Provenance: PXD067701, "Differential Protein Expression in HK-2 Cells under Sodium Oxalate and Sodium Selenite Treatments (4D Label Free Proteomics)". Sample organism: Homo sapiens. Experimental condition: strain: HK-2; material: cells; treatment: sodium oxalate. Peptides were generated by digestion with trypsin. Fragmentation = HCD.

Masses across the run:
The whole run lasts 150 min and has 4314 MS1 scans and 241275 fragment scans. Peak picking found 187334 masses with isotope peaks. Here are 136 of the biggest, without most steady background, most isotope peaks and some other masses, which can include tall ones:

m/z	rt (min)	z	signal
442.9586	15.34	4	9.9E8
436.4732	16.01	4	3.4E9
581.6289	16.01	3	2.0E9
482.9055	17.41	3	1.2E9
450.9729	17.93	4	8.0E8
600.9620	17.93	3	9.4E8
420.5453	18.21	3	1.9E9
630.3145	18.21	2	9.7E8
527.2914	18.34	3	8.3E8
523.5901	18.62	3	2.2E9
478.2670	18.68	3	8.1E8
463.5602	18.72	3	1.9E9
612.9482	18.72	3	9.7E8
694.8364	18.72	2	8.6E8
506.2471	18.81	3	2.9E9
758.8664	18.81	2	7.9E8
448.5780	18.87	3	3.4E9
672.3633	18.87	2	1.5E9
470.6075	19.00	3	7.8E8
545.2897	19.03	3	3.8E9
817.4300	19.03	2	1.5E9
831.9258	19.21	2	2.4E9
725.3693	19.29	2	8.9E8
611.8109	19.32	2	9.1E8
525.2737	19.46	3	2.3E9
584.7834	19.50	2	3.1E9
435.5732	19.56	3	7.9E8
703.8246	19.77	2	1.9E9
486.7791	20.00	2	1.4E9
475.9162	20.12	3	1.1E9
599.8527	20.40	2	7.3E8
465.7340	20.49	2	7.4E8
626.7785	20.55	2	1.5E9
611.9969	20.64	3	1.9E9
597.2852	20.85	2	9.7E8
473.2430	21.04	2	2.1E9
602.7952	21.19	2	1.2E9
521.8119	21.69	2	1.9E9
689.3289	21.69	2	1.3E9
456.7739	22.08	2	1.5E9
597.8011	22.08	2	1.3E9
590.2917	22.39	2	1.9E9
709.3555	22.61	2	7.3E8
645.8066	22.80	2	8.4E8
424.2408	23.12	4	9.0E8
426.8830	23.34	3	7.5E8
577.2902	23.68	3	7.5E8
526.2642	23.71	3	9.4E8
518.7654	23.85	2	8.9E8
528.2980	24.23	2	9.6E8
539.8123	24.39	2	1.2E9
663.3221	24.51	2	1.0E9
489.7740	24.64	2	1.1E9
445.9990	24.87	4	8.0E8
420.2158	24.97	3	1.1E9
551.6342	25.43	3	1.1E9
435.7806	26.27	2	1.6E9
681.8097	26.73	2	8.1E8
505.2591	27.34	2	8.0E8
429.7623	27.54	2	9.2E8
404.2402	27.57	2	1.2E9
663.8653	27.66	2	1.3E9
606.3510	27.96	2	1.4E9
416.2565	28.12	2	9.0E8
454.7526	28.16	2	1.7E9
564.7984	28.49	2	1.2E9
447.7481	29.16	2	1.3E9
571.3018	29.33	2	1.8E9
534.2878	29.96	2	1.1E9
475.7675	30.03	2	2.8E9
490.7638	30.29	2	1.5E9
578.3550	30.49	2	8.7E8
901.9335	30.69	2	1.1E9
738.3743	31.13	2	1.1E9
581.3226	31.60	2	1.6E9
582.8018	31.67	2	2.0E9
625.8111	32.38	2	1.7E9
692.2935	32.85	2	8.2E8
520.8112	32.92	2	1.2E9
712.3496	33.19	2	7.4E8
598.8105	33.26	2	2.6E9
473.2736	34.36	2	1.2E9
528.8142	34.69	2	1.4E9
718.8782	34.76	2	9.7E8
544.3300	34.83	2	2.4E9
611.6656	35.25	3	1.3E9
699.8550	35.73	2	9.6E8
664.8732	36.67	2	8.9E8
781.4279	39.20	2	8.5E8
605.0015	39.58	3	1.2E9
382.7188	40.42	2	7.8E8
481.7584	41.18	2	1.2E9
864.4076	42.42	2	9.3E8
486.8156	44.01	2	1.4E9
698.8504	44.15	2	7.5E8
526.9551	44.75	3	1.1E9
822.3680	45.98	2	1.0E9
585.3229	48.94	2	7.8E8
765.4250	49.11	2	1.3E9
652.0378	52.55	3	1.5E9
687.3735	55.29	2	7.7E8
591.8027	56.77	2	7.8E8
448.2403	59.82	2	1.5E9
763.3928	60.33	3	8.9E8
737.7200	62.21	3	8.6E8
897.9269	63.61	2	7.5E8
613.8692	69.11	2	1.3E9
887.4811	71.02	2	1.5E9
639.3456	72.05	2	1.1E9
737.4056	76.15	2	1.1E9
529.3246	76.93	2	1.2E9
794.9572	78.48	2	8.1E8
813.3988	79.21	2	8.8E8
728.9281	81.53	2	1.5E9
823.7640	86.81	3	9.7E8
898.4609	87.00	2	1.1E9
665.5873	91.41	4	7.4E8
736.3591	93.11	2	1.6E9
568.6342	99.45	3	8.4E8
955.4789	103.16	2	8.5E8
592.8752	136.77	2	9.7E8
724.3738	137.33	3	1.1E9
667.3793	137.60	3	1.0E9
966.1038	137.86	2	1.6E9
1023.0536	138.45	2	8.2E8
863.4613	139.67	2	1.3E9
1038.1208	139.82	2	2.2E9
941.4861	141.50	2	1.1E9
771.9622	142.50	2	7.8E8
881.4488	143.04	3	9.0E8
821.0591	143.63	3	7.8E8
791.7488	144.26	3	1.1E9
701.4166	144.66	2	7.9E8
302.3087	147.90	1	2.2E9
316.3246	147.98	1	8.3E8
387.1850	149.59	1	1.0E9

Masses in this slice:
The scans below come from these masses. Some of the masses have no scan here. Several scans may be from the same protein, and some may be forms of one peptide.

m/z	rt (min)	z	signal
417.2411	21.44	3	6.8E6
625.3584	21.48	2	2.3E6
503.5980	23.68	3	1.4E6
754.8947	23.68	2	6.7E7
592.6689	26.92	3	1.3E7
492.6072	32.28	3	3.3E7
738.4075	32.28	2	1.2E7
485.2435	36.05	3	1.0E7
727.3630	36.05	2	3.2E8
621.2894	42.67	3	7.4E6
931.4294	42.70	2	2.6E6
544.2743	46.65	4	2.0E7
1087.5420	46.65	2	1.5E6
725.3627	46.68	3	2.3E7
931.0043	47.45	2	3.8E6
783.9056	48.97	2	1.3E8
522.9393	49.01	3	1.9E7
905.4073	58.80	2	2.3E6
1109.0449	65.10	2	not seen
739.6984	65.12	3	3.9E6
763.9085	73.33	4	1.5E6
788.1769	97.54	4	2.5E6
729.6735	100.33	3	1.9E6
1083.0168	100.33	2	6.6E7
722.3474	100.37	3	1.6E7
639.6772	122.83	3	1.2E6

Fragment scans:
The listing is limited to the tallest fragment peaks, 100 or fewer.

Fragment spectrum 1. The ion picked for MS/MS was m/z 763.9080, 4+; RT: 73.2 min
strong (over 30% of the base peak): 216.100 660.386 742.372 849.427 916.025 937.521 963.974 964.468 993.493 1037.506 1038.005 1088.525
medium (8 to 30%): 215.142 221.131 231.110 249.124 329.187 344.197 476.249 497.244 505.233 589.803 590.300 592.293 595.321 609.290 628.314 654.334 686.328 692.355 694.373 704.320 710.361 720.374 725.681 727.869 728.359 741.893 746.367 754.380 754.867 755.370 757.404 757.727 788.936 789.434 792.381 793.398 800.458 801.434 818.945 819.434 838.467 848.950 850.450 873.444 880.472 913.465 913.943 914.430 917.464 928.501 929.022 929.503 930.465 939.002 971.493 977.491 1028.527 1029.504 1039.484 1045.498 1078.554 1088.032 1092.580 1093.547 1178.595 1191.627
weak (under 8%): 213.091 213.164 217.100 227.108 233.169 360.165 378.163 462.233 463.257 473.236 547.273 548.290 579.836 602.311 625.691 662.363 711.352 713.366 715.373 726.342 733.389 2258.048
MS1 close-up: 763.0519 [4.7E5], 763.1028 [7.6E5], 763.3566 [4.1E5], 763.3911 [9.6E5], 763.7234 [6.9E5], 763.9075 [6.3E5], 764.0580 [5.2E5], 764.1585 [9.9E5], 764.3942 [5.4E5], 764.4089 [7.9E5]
Peaks accounted for: y7 (800.458), y8 (929.503), y9 (1092.580), y10 (1191.627), y13^2 (788.936), y14^2 (838.467), y16^2 (937.521), b2 (216.100), b3 (329.187), b4 (476.249), y15-NH3^2 (880.472), y16-H2O^2 (928.501), y16-NH3^2 (929.022), y13^2 iso1 (789.434)
Assignment: SQIFSTASDNQPTVTIK(carb)VYEGERPLTK (confidence 35%)

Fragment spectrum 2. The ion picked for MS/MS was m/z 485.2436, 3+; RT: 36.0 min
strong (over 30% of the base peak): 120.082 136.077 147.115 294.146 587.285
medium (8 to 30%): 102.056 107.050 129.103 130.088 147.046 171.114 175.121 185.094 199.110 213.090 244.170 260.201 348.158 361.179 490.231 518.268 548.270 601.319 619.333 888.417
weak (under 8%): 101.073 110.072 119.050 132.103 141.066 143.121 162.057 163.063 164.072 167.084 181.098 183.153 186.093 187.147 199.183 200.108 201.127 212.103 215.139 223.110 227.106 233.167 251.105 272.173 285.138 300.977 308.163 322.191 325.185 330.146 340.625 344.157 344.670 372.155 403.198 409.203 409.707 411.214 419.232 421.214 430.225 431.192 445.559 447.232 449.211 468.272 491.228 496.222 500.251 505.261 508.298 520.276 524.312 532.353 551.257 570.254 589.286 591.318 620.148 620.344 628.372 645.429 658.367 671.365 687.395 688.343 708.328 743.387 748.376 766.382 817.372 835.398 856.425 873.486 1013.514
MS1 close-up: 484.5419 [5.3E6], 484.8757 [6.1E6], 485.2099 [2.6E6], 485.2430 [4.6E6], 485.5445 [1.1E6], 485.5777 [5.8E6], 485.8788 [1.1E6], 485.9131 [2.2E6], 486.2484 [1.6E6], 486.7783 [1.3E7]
Peaks accounted for: y1 (175.121), y3^2 (181.098), y4 (490.231), y5 (587.285), y5^2 (294.146), y6 (688.343), y6^2 (344.670), y7 (835.398), b2 (199.110), b4 (449.211), b5 (548.270), b7 (766.382), y3-NH3 (344.157), y5-NH3 (570.254), y5-H2O^2 (285.138), y7-H2O^2 (409.203), y8-H2O (888.417), b4-H2O (431.192), b7-H2O (748.376), a2 (171.114), a4 (421.214), internal PS-H2O (167.084), internal PS (185.094), internal SY-CO (223.110), internal PE (227.106), internal SY (251.105), internal PSY-H2O (330.146), internal PSY (348.158), internal VAFT (419.232), internal PSYV (447.232), internal PSYVA (518.268), E immonium (102.056), F immonium (120.082), Y immonium (136.077)
Assignment: TPSYVAFTPEGER (confidence 99%)

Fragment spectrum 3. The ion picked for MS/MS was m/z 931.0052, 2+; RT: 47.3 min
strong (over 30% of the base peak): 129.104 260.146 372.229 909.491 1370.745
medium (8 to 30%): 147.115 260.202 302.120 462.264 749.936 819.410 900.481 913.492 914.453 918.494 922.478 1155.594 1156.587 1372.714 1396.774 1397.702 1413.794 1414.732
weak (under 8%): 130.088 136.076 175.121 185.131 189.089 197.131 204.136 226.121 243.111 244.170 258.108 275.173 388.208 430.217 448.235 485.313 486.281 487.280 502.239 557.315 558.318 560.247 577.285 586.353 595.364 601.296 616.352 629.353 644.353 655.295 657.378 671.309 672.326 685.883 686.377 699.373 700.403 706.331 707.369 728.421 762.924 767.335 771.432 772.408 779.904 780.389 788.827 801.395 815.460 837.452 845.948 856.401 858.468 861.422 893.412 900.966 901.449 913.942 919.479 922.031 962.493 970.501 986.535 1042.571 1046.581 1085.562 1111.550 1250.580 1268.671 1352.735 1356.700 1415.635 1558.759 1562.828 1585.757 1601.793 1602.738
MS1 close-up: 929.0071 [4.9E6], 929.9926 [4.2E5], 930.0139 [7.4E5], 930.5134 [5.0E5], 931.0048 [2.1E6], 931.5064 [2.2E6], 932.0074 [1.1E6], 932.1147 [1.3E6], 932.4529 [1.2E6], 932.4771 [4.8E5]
Peaks accounted for: y1 (147.115), y2 (260.202), y4 (462.264), y5 (577.285), y6 (706.331), y7 (819.410), y8 (918.494), y9 (1046.581), y12 (1370.745), y12^2 (685.883), y13^2 (771.432), b2 (189.089), b9 (1042.571), b14 (1601.793), b14^2 (801.395), y1-H2O (129.104), y1-NH3 (130.088), y5-NH3 (560.247), y8-H2O (900.481), y8-NH3 (901.449), y12-H2O (1352.735), y13-NH3^2 (762.924), b3-H2O (302.120), precursor-NH3^2 (922.478)
Assignment: STMK(carb)PVQKVLEDSDLK (confidence 85%)

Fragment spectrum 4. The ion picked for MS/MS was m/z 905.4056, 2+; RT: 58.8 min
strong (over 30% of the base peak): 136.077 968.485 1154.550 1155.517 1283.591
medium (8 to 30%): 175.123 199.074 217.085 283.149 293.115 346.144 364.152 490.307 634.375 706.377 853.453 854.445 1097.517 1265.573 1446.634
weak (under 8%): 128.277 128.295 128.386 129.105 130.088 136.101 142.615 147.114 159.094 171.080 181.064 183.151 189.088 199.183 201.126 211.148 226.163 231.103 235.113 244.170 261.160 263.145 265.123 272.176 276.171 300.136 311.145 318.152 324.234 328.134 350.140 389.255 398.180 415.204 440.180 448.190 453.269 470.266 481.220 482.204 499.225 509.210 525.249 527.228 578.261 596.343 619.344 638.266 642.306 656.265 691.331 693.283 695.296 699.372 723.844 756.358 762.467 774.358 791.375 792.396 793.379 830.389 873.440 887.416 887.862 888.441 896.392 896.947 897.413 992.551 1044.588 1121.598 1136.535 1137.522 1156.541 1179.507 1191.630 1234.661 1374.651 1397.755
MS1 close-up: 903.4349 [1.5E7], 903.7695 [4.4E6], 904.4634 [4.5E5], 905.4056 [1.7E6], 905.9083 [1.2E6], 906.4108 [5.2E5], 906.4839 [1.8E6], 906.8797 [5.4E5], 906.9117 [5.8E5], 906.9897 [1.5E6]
Peaks accounted for: y1 (175.123), y2 (276.171), y3 (389.255), y4 (490.307), y5 (619.344), y6 (706.377), y7 (853.453), y8 (968.485), y9 (1097.517), y10 (1154.550), y11 (1283.591), y11^2 (642.306), y12 (1446.634), y12^2 (723.844), b2 (217.085), b3 (364.152), b4 (527.228), b5 (656.265), y10-H2O (1136.535), y10-NH3 (1137.522), y11-H2O (1265.573), b2-H2O (199.074), b3-H2O (346.144), b4-H2O (509.210), b5-H2O (638.266), a2 (189.088), a4 (499.225), precursor-H2O^2 (896.392), internal ET (231.103), internal SF (235.113), internal YE-CO (265.123), internal FY-CO (283.149), internal YE (293.115), internal FY (311.145), internal YEG (350.140), Y immonium (136.077)
Assignment: ESFYEGEDFSETLTR (confidence 99%)

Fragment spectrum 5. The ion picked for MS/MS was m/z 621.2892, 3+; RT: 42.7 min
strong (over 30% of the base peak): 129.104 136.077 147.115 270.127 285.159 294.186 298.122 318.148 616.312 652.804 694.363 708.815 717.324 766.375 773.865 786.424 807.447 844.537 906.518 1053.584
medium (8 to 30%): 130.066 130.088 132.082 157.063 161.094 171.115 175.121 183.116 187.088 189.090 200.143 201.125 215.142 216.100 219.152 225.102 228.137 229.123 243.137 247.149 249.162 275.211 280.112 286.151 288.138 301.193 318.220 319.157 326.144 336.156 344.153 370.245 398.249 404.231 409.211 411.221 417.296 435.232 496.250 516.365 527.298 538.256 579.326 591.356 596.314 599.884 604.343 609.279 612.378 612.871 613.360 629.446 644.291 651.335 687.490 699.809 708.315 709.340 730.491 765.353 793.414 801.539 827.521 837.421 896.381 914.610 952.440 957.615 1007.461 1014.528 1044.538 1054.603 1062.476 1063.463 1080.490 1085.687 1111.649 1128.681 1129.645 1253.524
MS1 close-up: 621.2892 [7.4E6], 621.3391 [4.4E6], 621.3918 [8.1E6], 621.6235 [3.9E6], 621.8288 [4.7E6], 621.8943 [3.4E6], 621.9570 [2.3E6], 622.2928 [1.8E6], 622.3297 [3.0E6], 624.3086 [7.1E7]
Peaks accounted for: y1 (147.115), y2 (294.186), y3 (409.211), y4 (538.256), y5 (651.335), y6 (766.375), y7 (837.421), y8 (952.440), y9 (1080.490), y10^2 (609.279), y11^2 (652.804), y12^2 (717.324), y13^2 (773.865), y1-H2O (129.104), y1-NH3 (130.088), y9-H2O (1062.476), y9-NH3 (1063.463), y11-NH3^2 (644.291), y12-H2O^2 (708.315), y12-NH3^2 (708.815), y13-NH3^2 (765.353), b2-H2O (298.122), a2 (288.138)
Assignment: EWLESHQDADIEDFK (confidence 99%)

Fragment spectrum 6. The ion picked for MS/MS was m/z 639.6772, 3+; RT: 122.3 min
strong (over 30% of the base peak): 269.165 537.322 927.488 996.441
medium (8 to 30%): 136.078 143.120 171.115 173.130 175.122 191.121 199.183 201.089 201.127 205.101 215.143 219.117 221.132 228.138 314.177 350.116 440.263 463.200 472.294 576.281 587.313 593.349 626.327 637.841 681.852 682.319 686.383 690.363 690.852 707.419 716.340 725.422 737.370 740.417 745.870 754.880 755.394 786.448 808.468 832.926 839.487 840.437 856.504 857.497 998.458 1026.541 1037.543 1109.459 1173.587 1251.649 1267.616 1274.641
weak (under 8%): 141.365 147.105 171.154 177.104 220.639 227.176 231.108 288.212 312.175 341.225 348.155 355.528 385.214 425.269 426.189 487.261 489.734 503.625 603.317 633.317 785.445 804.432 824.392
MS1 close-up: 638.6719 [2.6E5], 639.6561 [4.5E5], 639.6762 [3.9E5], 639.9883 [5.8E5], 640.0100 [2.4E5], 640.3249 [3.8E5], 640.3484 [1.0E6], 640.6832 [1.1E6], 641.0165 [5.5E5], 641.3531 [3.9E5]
Peaks accounted for: y1 (175.122), y4 (440.263), y4^2 (220.639), y5 (537.322), y5^2 (269.165), y7 (707.419), y8 (808.468), b3 (350.116), b4 (463.200), b5 (576.281), b6 (633.317), b9 (996.441), b12 (1267.616), b13^2 (690.852), b7-H2O (716.340), b9-H2O^2 (489.734), b13-H2O^2 (681.852), b13-NH3^2 (682.319)
Assignment: DN(-nh3)HLLGTFDLTGIPPAPR (confidence 70%)

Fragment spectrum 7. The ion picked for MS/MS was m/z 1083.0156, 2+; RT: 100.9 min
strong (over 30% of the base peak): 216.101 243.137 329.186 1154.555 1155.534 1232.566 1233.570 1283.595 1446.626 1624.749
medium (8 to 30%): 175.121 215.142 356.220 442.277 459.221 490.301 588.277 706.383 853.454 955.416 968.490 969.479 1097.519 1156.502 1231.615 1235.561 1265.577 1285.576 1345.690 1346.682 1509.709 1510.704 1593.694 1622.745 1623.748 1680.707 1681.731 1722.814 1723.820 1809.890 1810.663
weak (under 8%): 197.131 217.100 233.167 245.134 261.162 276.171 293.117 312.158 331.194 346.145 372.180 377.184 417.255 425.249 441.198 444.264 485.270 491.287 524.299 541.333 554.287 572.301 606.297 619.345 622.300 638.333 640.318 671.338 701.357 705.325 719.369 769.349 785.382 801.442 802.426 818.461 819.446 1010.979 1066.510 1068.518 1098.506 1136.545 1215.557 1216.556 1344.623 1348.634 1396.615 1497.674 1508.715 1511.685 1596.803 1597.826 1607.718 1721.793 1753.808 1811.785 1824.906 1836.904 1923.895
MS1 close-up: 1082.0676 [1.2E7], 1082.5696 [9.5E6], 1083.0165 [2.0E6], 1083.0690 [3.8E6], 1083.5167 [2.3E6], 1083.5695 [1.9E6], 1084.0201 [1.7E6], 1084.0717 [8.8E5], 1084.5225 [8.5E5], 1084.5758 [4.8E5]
Compared with scan 4, this peptide measures about 355.22 Da heavier. The peaks in common include that scan's y5, y6, y7, y8, y9, y10, y11 and y12. Moved by the same mass: scan 4's b2 to 572.301 (b5 here), b3 to 719.369 (b6 here).
Peaks accounted for: y1 (175.121), y2 (276.171), y4 (490.301), y5 (619.345), y6 (706.383), y7 (853.454), y8 (968.490), y9 (1097.519), y10 (1154.555), y11 (1283.595), y12 (1446.626), y13 (1593.694), b2 (243.137), b3 (356.220), b4 (485.270), b5 (572.301), b6 (719.369), b9 (1068.518), y10-H2O (1136.545), y11-H2O (1265.577), b5-H2O (554.287), b6-H2O (701.357), a2 (215.142), internal EIE (372.180)
Assignment: IEIESFYEGEDFSETLTR (confidence 99%)

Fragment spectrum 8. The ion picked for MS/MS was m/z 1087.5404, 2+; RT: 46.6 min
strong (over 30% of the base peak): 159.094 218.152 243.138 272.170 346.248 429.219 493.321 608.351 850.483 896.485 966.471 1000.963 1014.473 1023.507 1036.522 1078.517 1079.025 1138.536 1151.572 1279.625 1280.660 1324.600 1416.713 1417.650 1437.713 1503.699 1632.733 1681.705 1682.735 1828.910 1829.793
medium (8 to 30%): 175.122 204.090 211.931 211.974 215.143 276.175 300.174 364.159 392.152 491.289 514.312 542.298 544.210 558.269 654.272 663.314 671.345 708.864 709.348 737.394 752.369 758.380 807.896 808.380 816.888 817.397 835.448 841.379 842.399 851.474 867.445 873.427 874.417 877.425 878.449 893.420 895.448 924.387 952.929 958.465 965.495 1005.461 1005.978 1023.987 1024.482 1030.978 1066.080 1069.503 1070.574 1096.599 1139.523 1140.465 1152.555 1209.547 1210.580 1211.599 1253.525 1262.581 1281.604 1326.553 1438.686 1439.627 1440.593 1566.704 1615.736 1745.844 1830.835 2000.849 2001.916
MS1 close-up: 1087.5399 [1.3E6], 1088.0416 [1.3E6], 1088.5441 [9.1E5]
Peaks accounted for: y2 (218.152), y3 (346.248), y4 (493.321), y5 (608.351), y6 (737.394), y7 (850.483), y8 (965.495), y9 (1036.522), y10 (1151.572), y11 (1279.625), y12 (1416.713), y13 (1503.699), y13^2 (752.369), y14 (1632.733), y14^2 (816.888), y15 (1745.844), y15^2 (873.427), y16^2 (966.471), y17^2 (1030.978), b2 (243.138), b3 (429.219), b4 (542.298), b5 (671.345), b6 (758.380), b7 (895.448), b8 (1023.507), b9 (1138.536), b10 (1209.547), b11 (1324.600), b13 (1566.704), b14 (1681.705), b14^2 (841.379), b17^2 (1014.473), y11-NH3 (1262.581), y14-NH3 (1615.736), y14-H2O^2 (807.896), y14-NH3^2 (808.380), b7-H2O (877.425), b8-H2O (1005.461), b11-NH3^2 (654.272), b17-NH3^2 (1005.978), a2 (215.143), a7 (867.445), precursor-H2O^2 (1078.517), precursor-NH3^2 (1079.025), internal FK (276.175), internal WL (300.174), internal EDF (392.152), W immonium (159.094), y14^2 iso1 (817.397)
Assignment: IEWLESHQDADIEDFKAK (confidence 99%)

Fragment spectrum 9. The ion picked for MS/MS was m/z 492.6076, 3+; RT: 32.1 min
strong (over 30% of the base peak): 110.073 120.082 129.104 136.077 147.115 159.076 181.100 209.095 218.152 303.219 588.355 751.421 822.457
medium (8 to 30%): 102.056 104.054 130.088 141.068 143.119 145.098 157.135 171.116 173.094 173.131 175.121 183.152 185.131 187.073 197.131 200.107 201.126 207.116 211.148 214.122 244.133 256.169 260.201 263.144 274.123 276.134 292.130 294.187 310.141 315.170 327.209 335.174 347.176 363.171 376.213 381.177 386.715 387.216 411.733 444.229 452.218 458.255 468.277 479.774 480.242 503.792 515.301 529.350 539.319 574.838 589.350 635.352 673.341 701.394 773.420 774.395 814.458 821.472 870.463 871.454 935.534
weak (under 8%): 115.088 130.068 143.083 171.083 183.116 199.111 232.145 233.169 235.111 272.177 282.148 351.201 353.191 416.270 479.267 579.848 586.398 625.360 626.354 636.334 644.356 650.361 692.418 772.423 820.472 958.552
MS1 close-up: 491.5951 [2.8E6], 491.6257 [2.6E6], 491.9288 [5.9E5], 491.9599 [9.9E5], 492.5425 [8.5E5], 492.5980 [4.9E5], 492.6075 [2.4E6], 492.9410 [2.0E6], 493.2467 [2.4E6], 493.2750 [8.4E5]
Peaks accounted for: y1 (175.121), y2 (303.219), y5 (588.355), y6 (751.421), y6^2 (376.213), y7 (822.457), y7^2 (411.733), y8 (935.534), y8^2 (468.277), y9^2 (503.792), y10^2 (539.319), y11^2 (574.838), y12^2 (625.360), b2-H2O (209.095), b3-H2O (310.141), b4-H2O (381.177), b5-H2O (452.218), b7-H2O (636.334), a1 (102.056), a2 (199.111), internal AAA (214.122), internal TAA (244.133), internal AAI (256.169), internal AYG (292.130), internal TAAA (315.170), internal AAAI (327.209), Y immonium (136.077)
Assignment: EPTAAAIAYGLDKR (confidence 99%)

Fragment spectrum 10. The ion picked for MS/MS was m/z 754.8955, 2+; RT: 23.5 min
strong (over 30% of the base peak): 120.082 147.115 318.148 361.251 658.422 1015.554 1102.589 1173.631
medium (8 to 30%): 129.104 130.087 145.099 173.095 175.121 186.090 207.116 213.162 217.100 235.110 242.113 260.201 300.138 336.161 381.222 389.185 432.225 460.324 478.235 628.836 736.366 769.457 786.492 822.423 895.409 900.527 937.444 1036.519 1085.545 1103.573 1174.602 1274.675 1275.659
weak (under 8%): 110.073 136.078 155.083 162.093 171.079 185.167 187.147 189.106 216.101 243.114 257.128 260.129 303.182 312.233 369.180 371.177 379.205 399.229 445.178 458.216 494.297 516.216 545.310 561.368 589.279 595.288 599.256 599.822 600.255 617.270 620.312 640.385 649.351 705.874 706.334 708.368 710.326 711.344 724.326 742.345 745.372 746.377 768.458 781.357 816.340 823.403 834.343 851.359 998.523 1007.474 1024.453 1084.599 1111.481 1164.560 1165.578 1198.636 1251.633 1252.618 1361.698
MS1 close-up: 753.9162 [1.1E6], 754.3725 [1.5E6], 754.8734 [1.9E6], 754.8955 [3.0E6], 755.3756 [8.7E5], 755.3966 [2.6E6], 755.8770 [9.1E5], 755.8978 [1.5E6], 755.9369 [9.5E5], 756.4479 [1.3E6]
Peaks accounted for: y1 (147.115), y2 (260.201), y3 (361.251), y4 (460.324), y5 (561.368), y6 (658.422), y8 (900.527), y9 (1015.554), y10 (1102.589), y11 (1173.631), y12 (1274.675), y13 (1361.698), b2 (235.110), b3 (336.161), b8 (851.359), y1-H2O (129.104), y1-NH3 (130.087), y7-NH3 (769.457), y9-NH3 (998.523), y12-H2O^2 (628.836), b2-H2O (217.100), b3-H2O (318.148), b4-H2O (389.185), b8-NH3 (834.343), a2 (207.116), precursor-NH3^2 (746.377), internal TA-CO (145.099), internal TA-H2O (155.083), internal TA (173.095), internal NQ (243.114), internal STA (260.129), internal PTVT (399.229), F immonium (120.082)
Assignment: FSTASDNQPTVTIK (confidence 99%)

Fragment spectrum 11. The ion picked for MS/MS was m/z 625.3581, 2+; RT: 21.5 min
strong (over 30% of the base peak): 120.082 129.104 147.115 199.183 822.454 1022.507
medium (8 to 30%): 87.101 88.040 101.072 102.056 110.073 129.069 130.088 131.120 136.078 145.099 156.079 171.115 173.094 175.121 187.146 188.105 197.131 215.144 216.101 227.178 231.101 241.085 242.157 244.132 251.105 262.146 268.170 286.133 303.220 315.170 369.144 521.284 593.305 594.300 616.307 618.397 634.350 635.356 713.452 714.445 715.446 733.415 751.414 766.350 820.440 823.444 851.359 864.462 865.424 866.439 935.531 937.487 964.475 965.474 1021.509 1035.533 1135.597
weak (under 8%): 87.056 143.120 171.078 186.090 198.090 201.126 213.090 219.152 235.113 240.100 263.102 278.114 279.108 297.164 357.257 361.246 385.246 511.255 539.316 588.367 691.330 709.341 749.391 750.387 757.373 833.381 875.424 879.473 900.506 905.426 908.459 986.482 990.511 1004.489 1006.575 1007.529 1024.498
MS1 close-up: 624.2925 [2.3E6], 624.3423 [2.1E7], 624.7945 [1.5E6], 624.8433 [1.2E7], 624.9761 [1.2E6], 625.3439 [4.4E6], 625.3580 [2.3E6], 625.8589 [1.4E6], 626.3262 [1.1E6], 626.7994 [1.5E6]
Against scan 9, the neutral mass is about 226.10 Da lighter. Recurring here: that scan's y1, y2, y6, y7, y8 and y10^2.
Peaks accounted for: y1 (175.121), y2 (303.220), y6 (751.414), y7 (822.454), y8 (935.531), y9 (1006.575), y10^2 (539.316), b2 (173.094), b3 (244.132), b4 (315.170), y6-H2O (733.415), b4-H2O (297.164), a2 (145.099), D immonium (88.040), Y immonium (136.078)
Assignment: TAAAIAYGLDKR (confidence 99%)

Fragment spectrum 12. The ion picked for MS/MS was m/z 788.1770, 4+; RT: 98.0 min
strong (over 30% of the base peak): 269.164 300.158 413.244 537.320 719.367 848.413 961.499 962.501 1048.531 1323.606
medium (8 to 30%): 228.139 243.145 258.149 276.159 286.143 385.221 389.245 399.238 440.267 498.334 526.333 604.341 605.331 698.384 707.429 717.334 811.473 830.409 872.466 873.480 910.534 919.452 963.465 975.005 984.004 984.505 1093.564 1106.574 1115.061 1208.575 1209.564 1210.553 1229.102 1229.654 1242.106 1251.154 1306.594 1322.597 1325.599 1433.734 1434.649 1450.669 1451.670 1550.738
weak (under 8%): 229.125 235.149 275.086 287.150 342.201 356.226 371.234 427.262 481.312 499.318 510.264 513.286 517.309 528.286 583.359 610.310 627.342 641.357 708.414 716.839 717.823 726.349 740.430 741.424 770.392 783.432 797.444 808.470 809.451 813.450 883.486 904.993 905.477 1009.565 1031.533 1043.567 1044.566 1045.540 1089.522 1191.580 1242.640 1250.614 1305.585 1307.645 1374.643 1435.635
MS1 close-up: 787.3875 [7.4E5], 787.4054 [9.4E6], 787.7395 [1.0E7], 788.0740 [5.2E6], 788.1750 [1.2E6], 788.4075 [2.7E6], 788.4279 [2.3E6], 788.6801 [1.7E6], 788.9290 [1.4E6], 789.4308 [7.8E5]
Peaks accounted for: nothing assigned
Assignment: no peptide assigned

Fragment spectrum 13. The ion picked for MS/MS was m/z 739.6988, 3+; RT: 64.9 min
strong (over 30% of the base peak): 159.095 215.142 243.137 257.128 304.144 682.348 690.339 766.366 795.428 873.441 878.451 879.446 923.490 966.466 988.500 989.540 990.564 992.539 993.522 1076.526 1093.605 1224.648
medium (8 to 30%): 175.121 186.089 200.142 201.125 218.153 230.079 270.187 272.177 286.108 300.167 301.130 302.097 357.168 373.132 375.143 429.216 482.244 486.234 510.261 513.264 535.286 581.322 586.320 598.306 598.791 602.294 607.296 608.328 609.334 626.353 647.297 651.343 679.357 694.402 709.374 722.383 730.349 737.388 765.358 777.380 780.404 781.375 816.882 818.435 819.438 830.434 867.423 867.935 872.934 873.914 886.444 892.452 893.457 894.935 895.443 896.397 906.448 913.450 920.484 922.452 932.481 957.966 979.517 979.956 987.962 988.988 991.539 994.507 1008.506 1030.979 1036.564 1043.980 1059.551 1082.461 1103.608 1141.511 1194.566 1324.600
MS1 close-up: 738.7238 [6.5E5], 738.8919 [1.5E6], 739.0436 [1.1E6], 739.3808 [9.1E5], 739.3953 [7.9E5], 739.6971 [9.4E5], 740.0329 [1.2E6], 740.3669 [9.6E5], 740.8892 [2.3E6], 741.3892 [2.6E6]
Compared with scan 8, the neutral mass is about 43.01 Da heavier. The peaks in common include that scan's b2, b3, b7, b11 and y2. Moved by the same mass, divided by the ion's charge: scan 8's y6 to 780.404, y8 to 1008.506, y10 to 1194.566, y15^2 to 894.935, y16^2 to 987.962.
Peaks accounted for: y2 (218.153), y5 (651.343), y6 (780.404), y7 (893.457), y8 (1008.506), y10 (1194.566), y12^2 (730.349), y15^2 (894.935), y16^2 (987.962), b2 (243.137), b3 (429.216), b7 (895.443), b11 (1324.600), y2-H2O (200.142), y2-NH3 (201.125), y13-NH3^2 (765.358), y17-NH3^2 (1043.980), a2 (215.142), W immonium (159.095)
Assignment: IEWLESHQDADIEDFK(carb)AK (confidence 90%)

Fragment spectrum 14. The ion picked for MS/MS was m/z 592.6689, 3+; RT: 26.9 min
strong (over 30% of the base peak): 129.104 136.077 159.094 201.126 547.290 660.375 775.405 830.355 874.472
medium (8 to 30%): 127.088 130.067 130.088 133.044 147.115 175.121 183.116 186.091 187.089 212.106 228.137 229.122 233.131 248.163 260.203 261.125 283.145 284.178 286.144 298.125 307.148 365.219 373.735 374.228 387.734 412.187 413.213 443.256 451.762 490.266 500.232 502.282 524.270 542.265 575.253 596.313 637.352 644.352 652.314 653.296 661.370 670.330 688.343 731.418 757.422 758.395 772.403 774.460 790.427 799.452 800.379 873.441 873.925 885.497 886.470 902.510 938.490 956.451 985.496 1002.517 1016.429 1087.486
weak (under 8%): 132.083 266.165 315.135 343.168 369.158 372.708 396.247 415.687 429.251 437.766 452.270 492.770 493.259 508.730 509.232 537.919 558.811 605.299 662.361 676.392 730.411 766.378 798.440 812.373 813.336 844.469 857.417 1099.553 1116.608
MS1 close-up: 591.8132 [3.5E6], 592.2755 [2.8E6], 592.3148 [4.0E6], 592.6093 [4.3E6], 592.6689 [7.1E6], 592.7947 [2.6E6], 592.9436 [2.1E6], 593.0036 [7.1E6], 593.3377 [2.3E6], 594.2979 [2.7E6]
Peaks accounted for: y1 (147.115), y2 (248.163), y5 (490.266), y6 (547.290), y7 (660.375), y8 (775.405), y9 (874.472), y10 (1002.517), b5 (661.370), b6 (774.460), b6^2 (387.734), b7 (902.510), b7^2 (451.762), b9 (1116.608), b9^2 (558.811), y1-H2O (129.104), y1-NH3 (130.088), y10-NH3 (985.496), y10-H2O^2 (492.770), y10-NH3^2 (493.259), b5-NH3 (644.352), b6-NH3 (757.422), b7-NH3 (885.497), b7-NH3^2 (443.256), internal GQ (186.091), internal DI-CO (201.126), internal QV (228.137), internal DI (229.122), internal PY-CO (233.131), internal PY (261.125), internal DIG (286.144), Y immonium (136.077)
Assignment: K(carb)TKPYIQVDIGGGQTK (confidence 60%); alternatively KTK(carb)PYIQVDIGGGQTK (confidence 25%)

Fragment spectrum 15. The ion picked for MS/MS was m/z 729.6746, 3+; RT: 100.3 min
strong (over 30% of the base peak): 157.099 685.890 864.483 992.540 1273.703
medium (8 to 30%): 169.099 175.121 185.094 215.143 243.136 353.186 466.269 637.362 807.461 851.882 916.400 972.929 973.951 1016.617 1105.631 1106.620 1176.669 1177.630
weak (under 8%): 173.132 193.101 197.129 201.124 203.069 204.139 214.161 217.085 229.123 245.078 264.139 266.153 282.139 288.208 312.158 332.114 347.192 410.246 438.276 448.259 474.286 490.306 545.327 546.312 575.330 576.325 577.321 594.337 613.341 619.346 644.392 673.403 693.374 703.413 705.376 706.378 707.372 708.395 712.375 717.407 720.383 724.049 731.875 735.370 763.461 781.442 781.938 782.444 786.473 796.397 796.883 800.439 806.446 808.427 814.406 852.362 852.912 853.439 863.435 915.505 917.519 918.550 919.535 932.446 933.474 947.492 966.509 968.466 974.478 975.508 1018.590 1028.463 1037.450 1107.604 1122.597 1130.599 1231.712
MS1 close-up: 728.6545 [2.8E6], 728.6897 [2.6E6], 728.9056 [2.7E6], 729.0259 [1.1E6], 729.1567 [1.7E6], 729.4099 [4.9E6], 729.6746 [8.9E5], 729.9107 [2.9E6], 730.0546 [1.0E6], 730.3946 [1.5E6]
Peaks accounted for: y1 (175.121), y4 (490.306), y5 (619.346), y6 (706.378), y7 (853.439), y8 (968.466), y14^2 (851.882), y15^2 (916.400), y16^2 (972.929), y17^2 (1037.450), b2 (243.136), y17-H2O^2 (1028.463), a2 (215.143)
Assignment: IEIESFYEGEDFSETLTR with a sodium ion in place of a proton (+21.982 Da) (unlocalised) (confidence 40%)

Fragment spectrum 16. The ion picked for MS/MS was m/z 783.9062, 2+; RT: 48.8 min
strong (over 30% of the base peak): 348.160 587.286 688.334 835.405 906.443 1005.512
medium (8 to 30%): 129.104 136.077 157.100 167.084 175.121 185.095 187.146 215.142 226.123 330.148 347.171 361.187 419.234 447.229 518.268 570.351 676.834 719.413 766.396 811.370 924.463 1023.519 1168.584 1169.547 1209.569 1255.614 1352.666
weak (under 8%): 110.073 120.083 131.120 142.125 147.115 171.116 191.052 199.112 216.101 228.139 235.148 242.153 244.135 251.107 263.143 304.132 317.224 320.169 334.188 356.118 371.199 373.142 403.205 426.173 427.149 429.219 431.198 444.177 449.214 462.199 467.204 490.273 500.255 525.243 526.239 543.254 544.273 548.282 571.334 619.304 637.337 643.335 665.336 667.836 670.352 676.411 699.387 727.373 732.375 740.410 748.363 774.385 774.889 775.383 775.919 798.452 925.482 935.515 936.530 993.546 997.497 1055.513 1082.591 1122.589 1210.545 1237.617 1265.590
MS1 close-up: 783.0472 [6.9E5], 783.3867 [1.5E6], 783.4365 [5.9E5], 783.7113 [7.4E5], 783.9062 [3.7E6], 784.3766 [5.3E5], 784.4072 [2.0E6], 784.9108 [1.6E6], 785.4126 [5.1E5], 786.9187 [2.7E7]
Against scan 2, the neutral mass is about 113.09 Da heavier. The peaks in common include scan 2's y1, y5, y6 and y7.
Peaks accounted for: y1 (175.121), y3 (361.187), y5 (587.286), y6 (688.334), y7 (835.405), y8 (906.443), y9 (1005.512), y10 (1168.584), y11 (1255.614), y12 (1352.666), y12^2 (676.834), b2 (215.142), y11-H2O^2 (619.304), y12-H2O^2 (667.836), a2 (187.146), precursor-NH3^2 (775.383), internal PS-CO (157.100), internal PS-H2O (167.084), internal VA (171.116), internal PS (185.095), internal TP (199.112), internal YV-CO (235.148), internal SY (251.107), internal YV (263.143), internal PSY-H2O (330.148), internal PSY (348.160), internal VAFT (419.234), internal PSYV (447.229), internal PSYVA (518.268), internal PSYVAF (665.336), F immonium (120.083), Y immonium (136.077)
Assignment: ITPSYVAFTPEGER (confidence 99%)

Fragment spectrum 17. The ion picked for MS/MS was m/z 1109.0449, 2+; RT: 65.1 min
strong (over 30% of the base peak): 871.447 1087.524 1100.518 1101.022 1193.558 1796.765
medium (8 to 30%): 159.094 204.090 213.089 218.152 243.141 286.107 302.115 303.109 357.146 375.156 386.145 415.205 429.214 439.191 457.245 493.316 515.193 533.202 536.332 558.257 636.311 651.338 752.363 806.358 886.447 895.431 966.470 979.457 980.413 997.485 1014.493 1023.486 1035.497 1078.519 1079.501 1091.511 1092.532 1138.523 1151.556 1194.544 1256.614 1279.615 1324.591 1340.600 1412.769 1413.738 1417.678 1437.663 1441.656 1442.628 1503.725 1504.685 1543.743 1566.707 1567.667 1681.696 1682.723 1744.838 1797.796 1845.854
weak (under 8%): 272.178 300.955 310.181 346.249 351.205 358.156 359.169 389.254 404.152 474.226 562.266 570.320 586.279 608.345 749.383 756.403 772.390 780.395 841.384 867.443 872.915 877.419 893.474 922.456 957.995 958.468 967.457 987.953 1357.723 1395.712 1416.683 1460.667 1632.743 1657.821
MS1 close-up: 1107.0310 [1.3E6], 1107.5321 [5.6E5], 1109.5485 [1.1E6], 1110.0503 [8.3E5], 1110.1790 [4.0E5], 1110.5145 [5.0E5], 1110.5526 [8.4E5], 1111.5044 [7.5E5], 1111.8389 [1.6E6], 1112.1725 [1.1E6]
Same neutral mass as scan 13, in a different charge state and at about the same time. The peaks in common include that scan's b7, b11, y2, y5, y6, y7, y10 and y16^2.
Peaks accounted for: y2 (218.152), y3 (389.254), y5 (651.338), y6 (780.395), y7 (893.474), y10 (1194.544), y16^2 (987.953), b3 (429.214), b7 (895.431), b8 (1023.486), b9 (1138.523), b11 (1324.591), b12 (1437.663), b13 (1566.707), b14^2 (841.384), y12-H2O (1441.656), y12-NH3 (1442.628), y16-NH3^2 (979.457), b7-H2O (877.419), a7 (867.443), precursor-NH3^2 (1100.518), internal EWLE (558.257), W immonium (159.094), precursor-NH3^2 iso1 (1101.022)
Assignment: IEWLESHQDADIEDFK(carb)AK (confidence 90%)

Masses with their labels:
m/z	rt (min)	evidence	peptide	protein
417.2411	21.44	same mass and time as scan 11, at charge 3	TAAAIAYGLDKR	HSPA5
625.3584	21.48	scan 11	TAAAIAYGLDKR	HSPA5
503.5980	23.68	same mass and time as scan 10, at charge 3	FSTASDNQPTVTIK	HSPA5
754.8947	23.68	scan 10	FSTASDNQPTVTIK	HSPA5
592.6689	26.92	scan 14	K(carb)TKPYIQVDIGGGQTK (site uncertain)	HSPA5
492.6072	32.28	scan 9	EPTAAAIAYGLDKR	HSPA5
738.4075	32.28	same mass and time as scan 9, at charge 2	EPTAAAIAYGLDKR	HSPA5
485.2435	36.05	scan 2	TPSYVAFTPEGER	HSPA5
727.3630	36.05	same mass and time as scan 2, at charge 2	TPSYVAFTPEGER	HSPA5
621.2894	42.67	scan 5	EWLESHQDADIEDFK	HSPA5
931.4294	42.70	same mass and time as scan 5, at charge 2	EWLESHQDADIEDFK	HSPA5
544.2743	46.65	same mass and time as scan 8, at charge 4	IEWLESHQDADIEDFKAK	HSPA5
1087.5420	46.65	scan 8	IEWLESHQDADIEDFKAK	HSPA5
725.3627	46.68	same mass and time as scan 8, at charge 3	IEWLESHQDADIEDFKAK	HSPA5
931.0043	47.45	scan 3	STMK(carb)PVQKVLEDSDLK	HSPA5
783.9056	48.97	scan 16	ITPSYVAFTPEGER	HSPA5
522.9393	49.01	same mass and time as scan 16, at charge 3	ITPSYVAFTPEGER	HSPA5
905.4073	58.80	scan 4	ESFYEGEDFSETLTR	HSPA5
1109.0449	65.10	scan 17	IEWLESHQDADIEDFK(carb)AK	HSPA5
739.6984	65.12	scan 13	IEWLESHQDADIEDFK(carb)AK	HSPA5
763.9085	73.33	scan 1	SQIFSTASDNQPTVTIK(carb)VYEGERPLTK (only a guess)	HSPA5, if the peptide is right
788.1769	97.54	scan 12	unknown	-
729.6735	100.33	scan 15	IEIESFYEGEDFSETLTR plus a sodium ion in place of a proton (+21.982 Da), site not determined (only a guess)	HSPA5, if the peptide is right
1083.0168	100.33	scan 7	IEIESFYEGEDFSETLTR	HSPA5
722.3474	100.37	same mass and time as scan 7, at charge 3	IEIESFYEGEDFSETLTR	HSPA5
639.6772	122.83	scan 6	DN(-nh3)HLLGTFDLTGIPPAPR (uncertain)	HSPA5, if the peptide is right

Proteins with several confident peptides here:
- Scans 2, 3, 4, 5, 7, 8, 9, 10, 11, 13, 14, 16 and 17: 11 peptides of Endoplasmic reticulum chaperone BiP (HSPA5, P11021). These scans cover residues 61-74, 123-138, 201-214, 307-324, 337-352, 451-464 and 602-619 of its 654 residues. Scans 1, 6 and 15 may belong here too.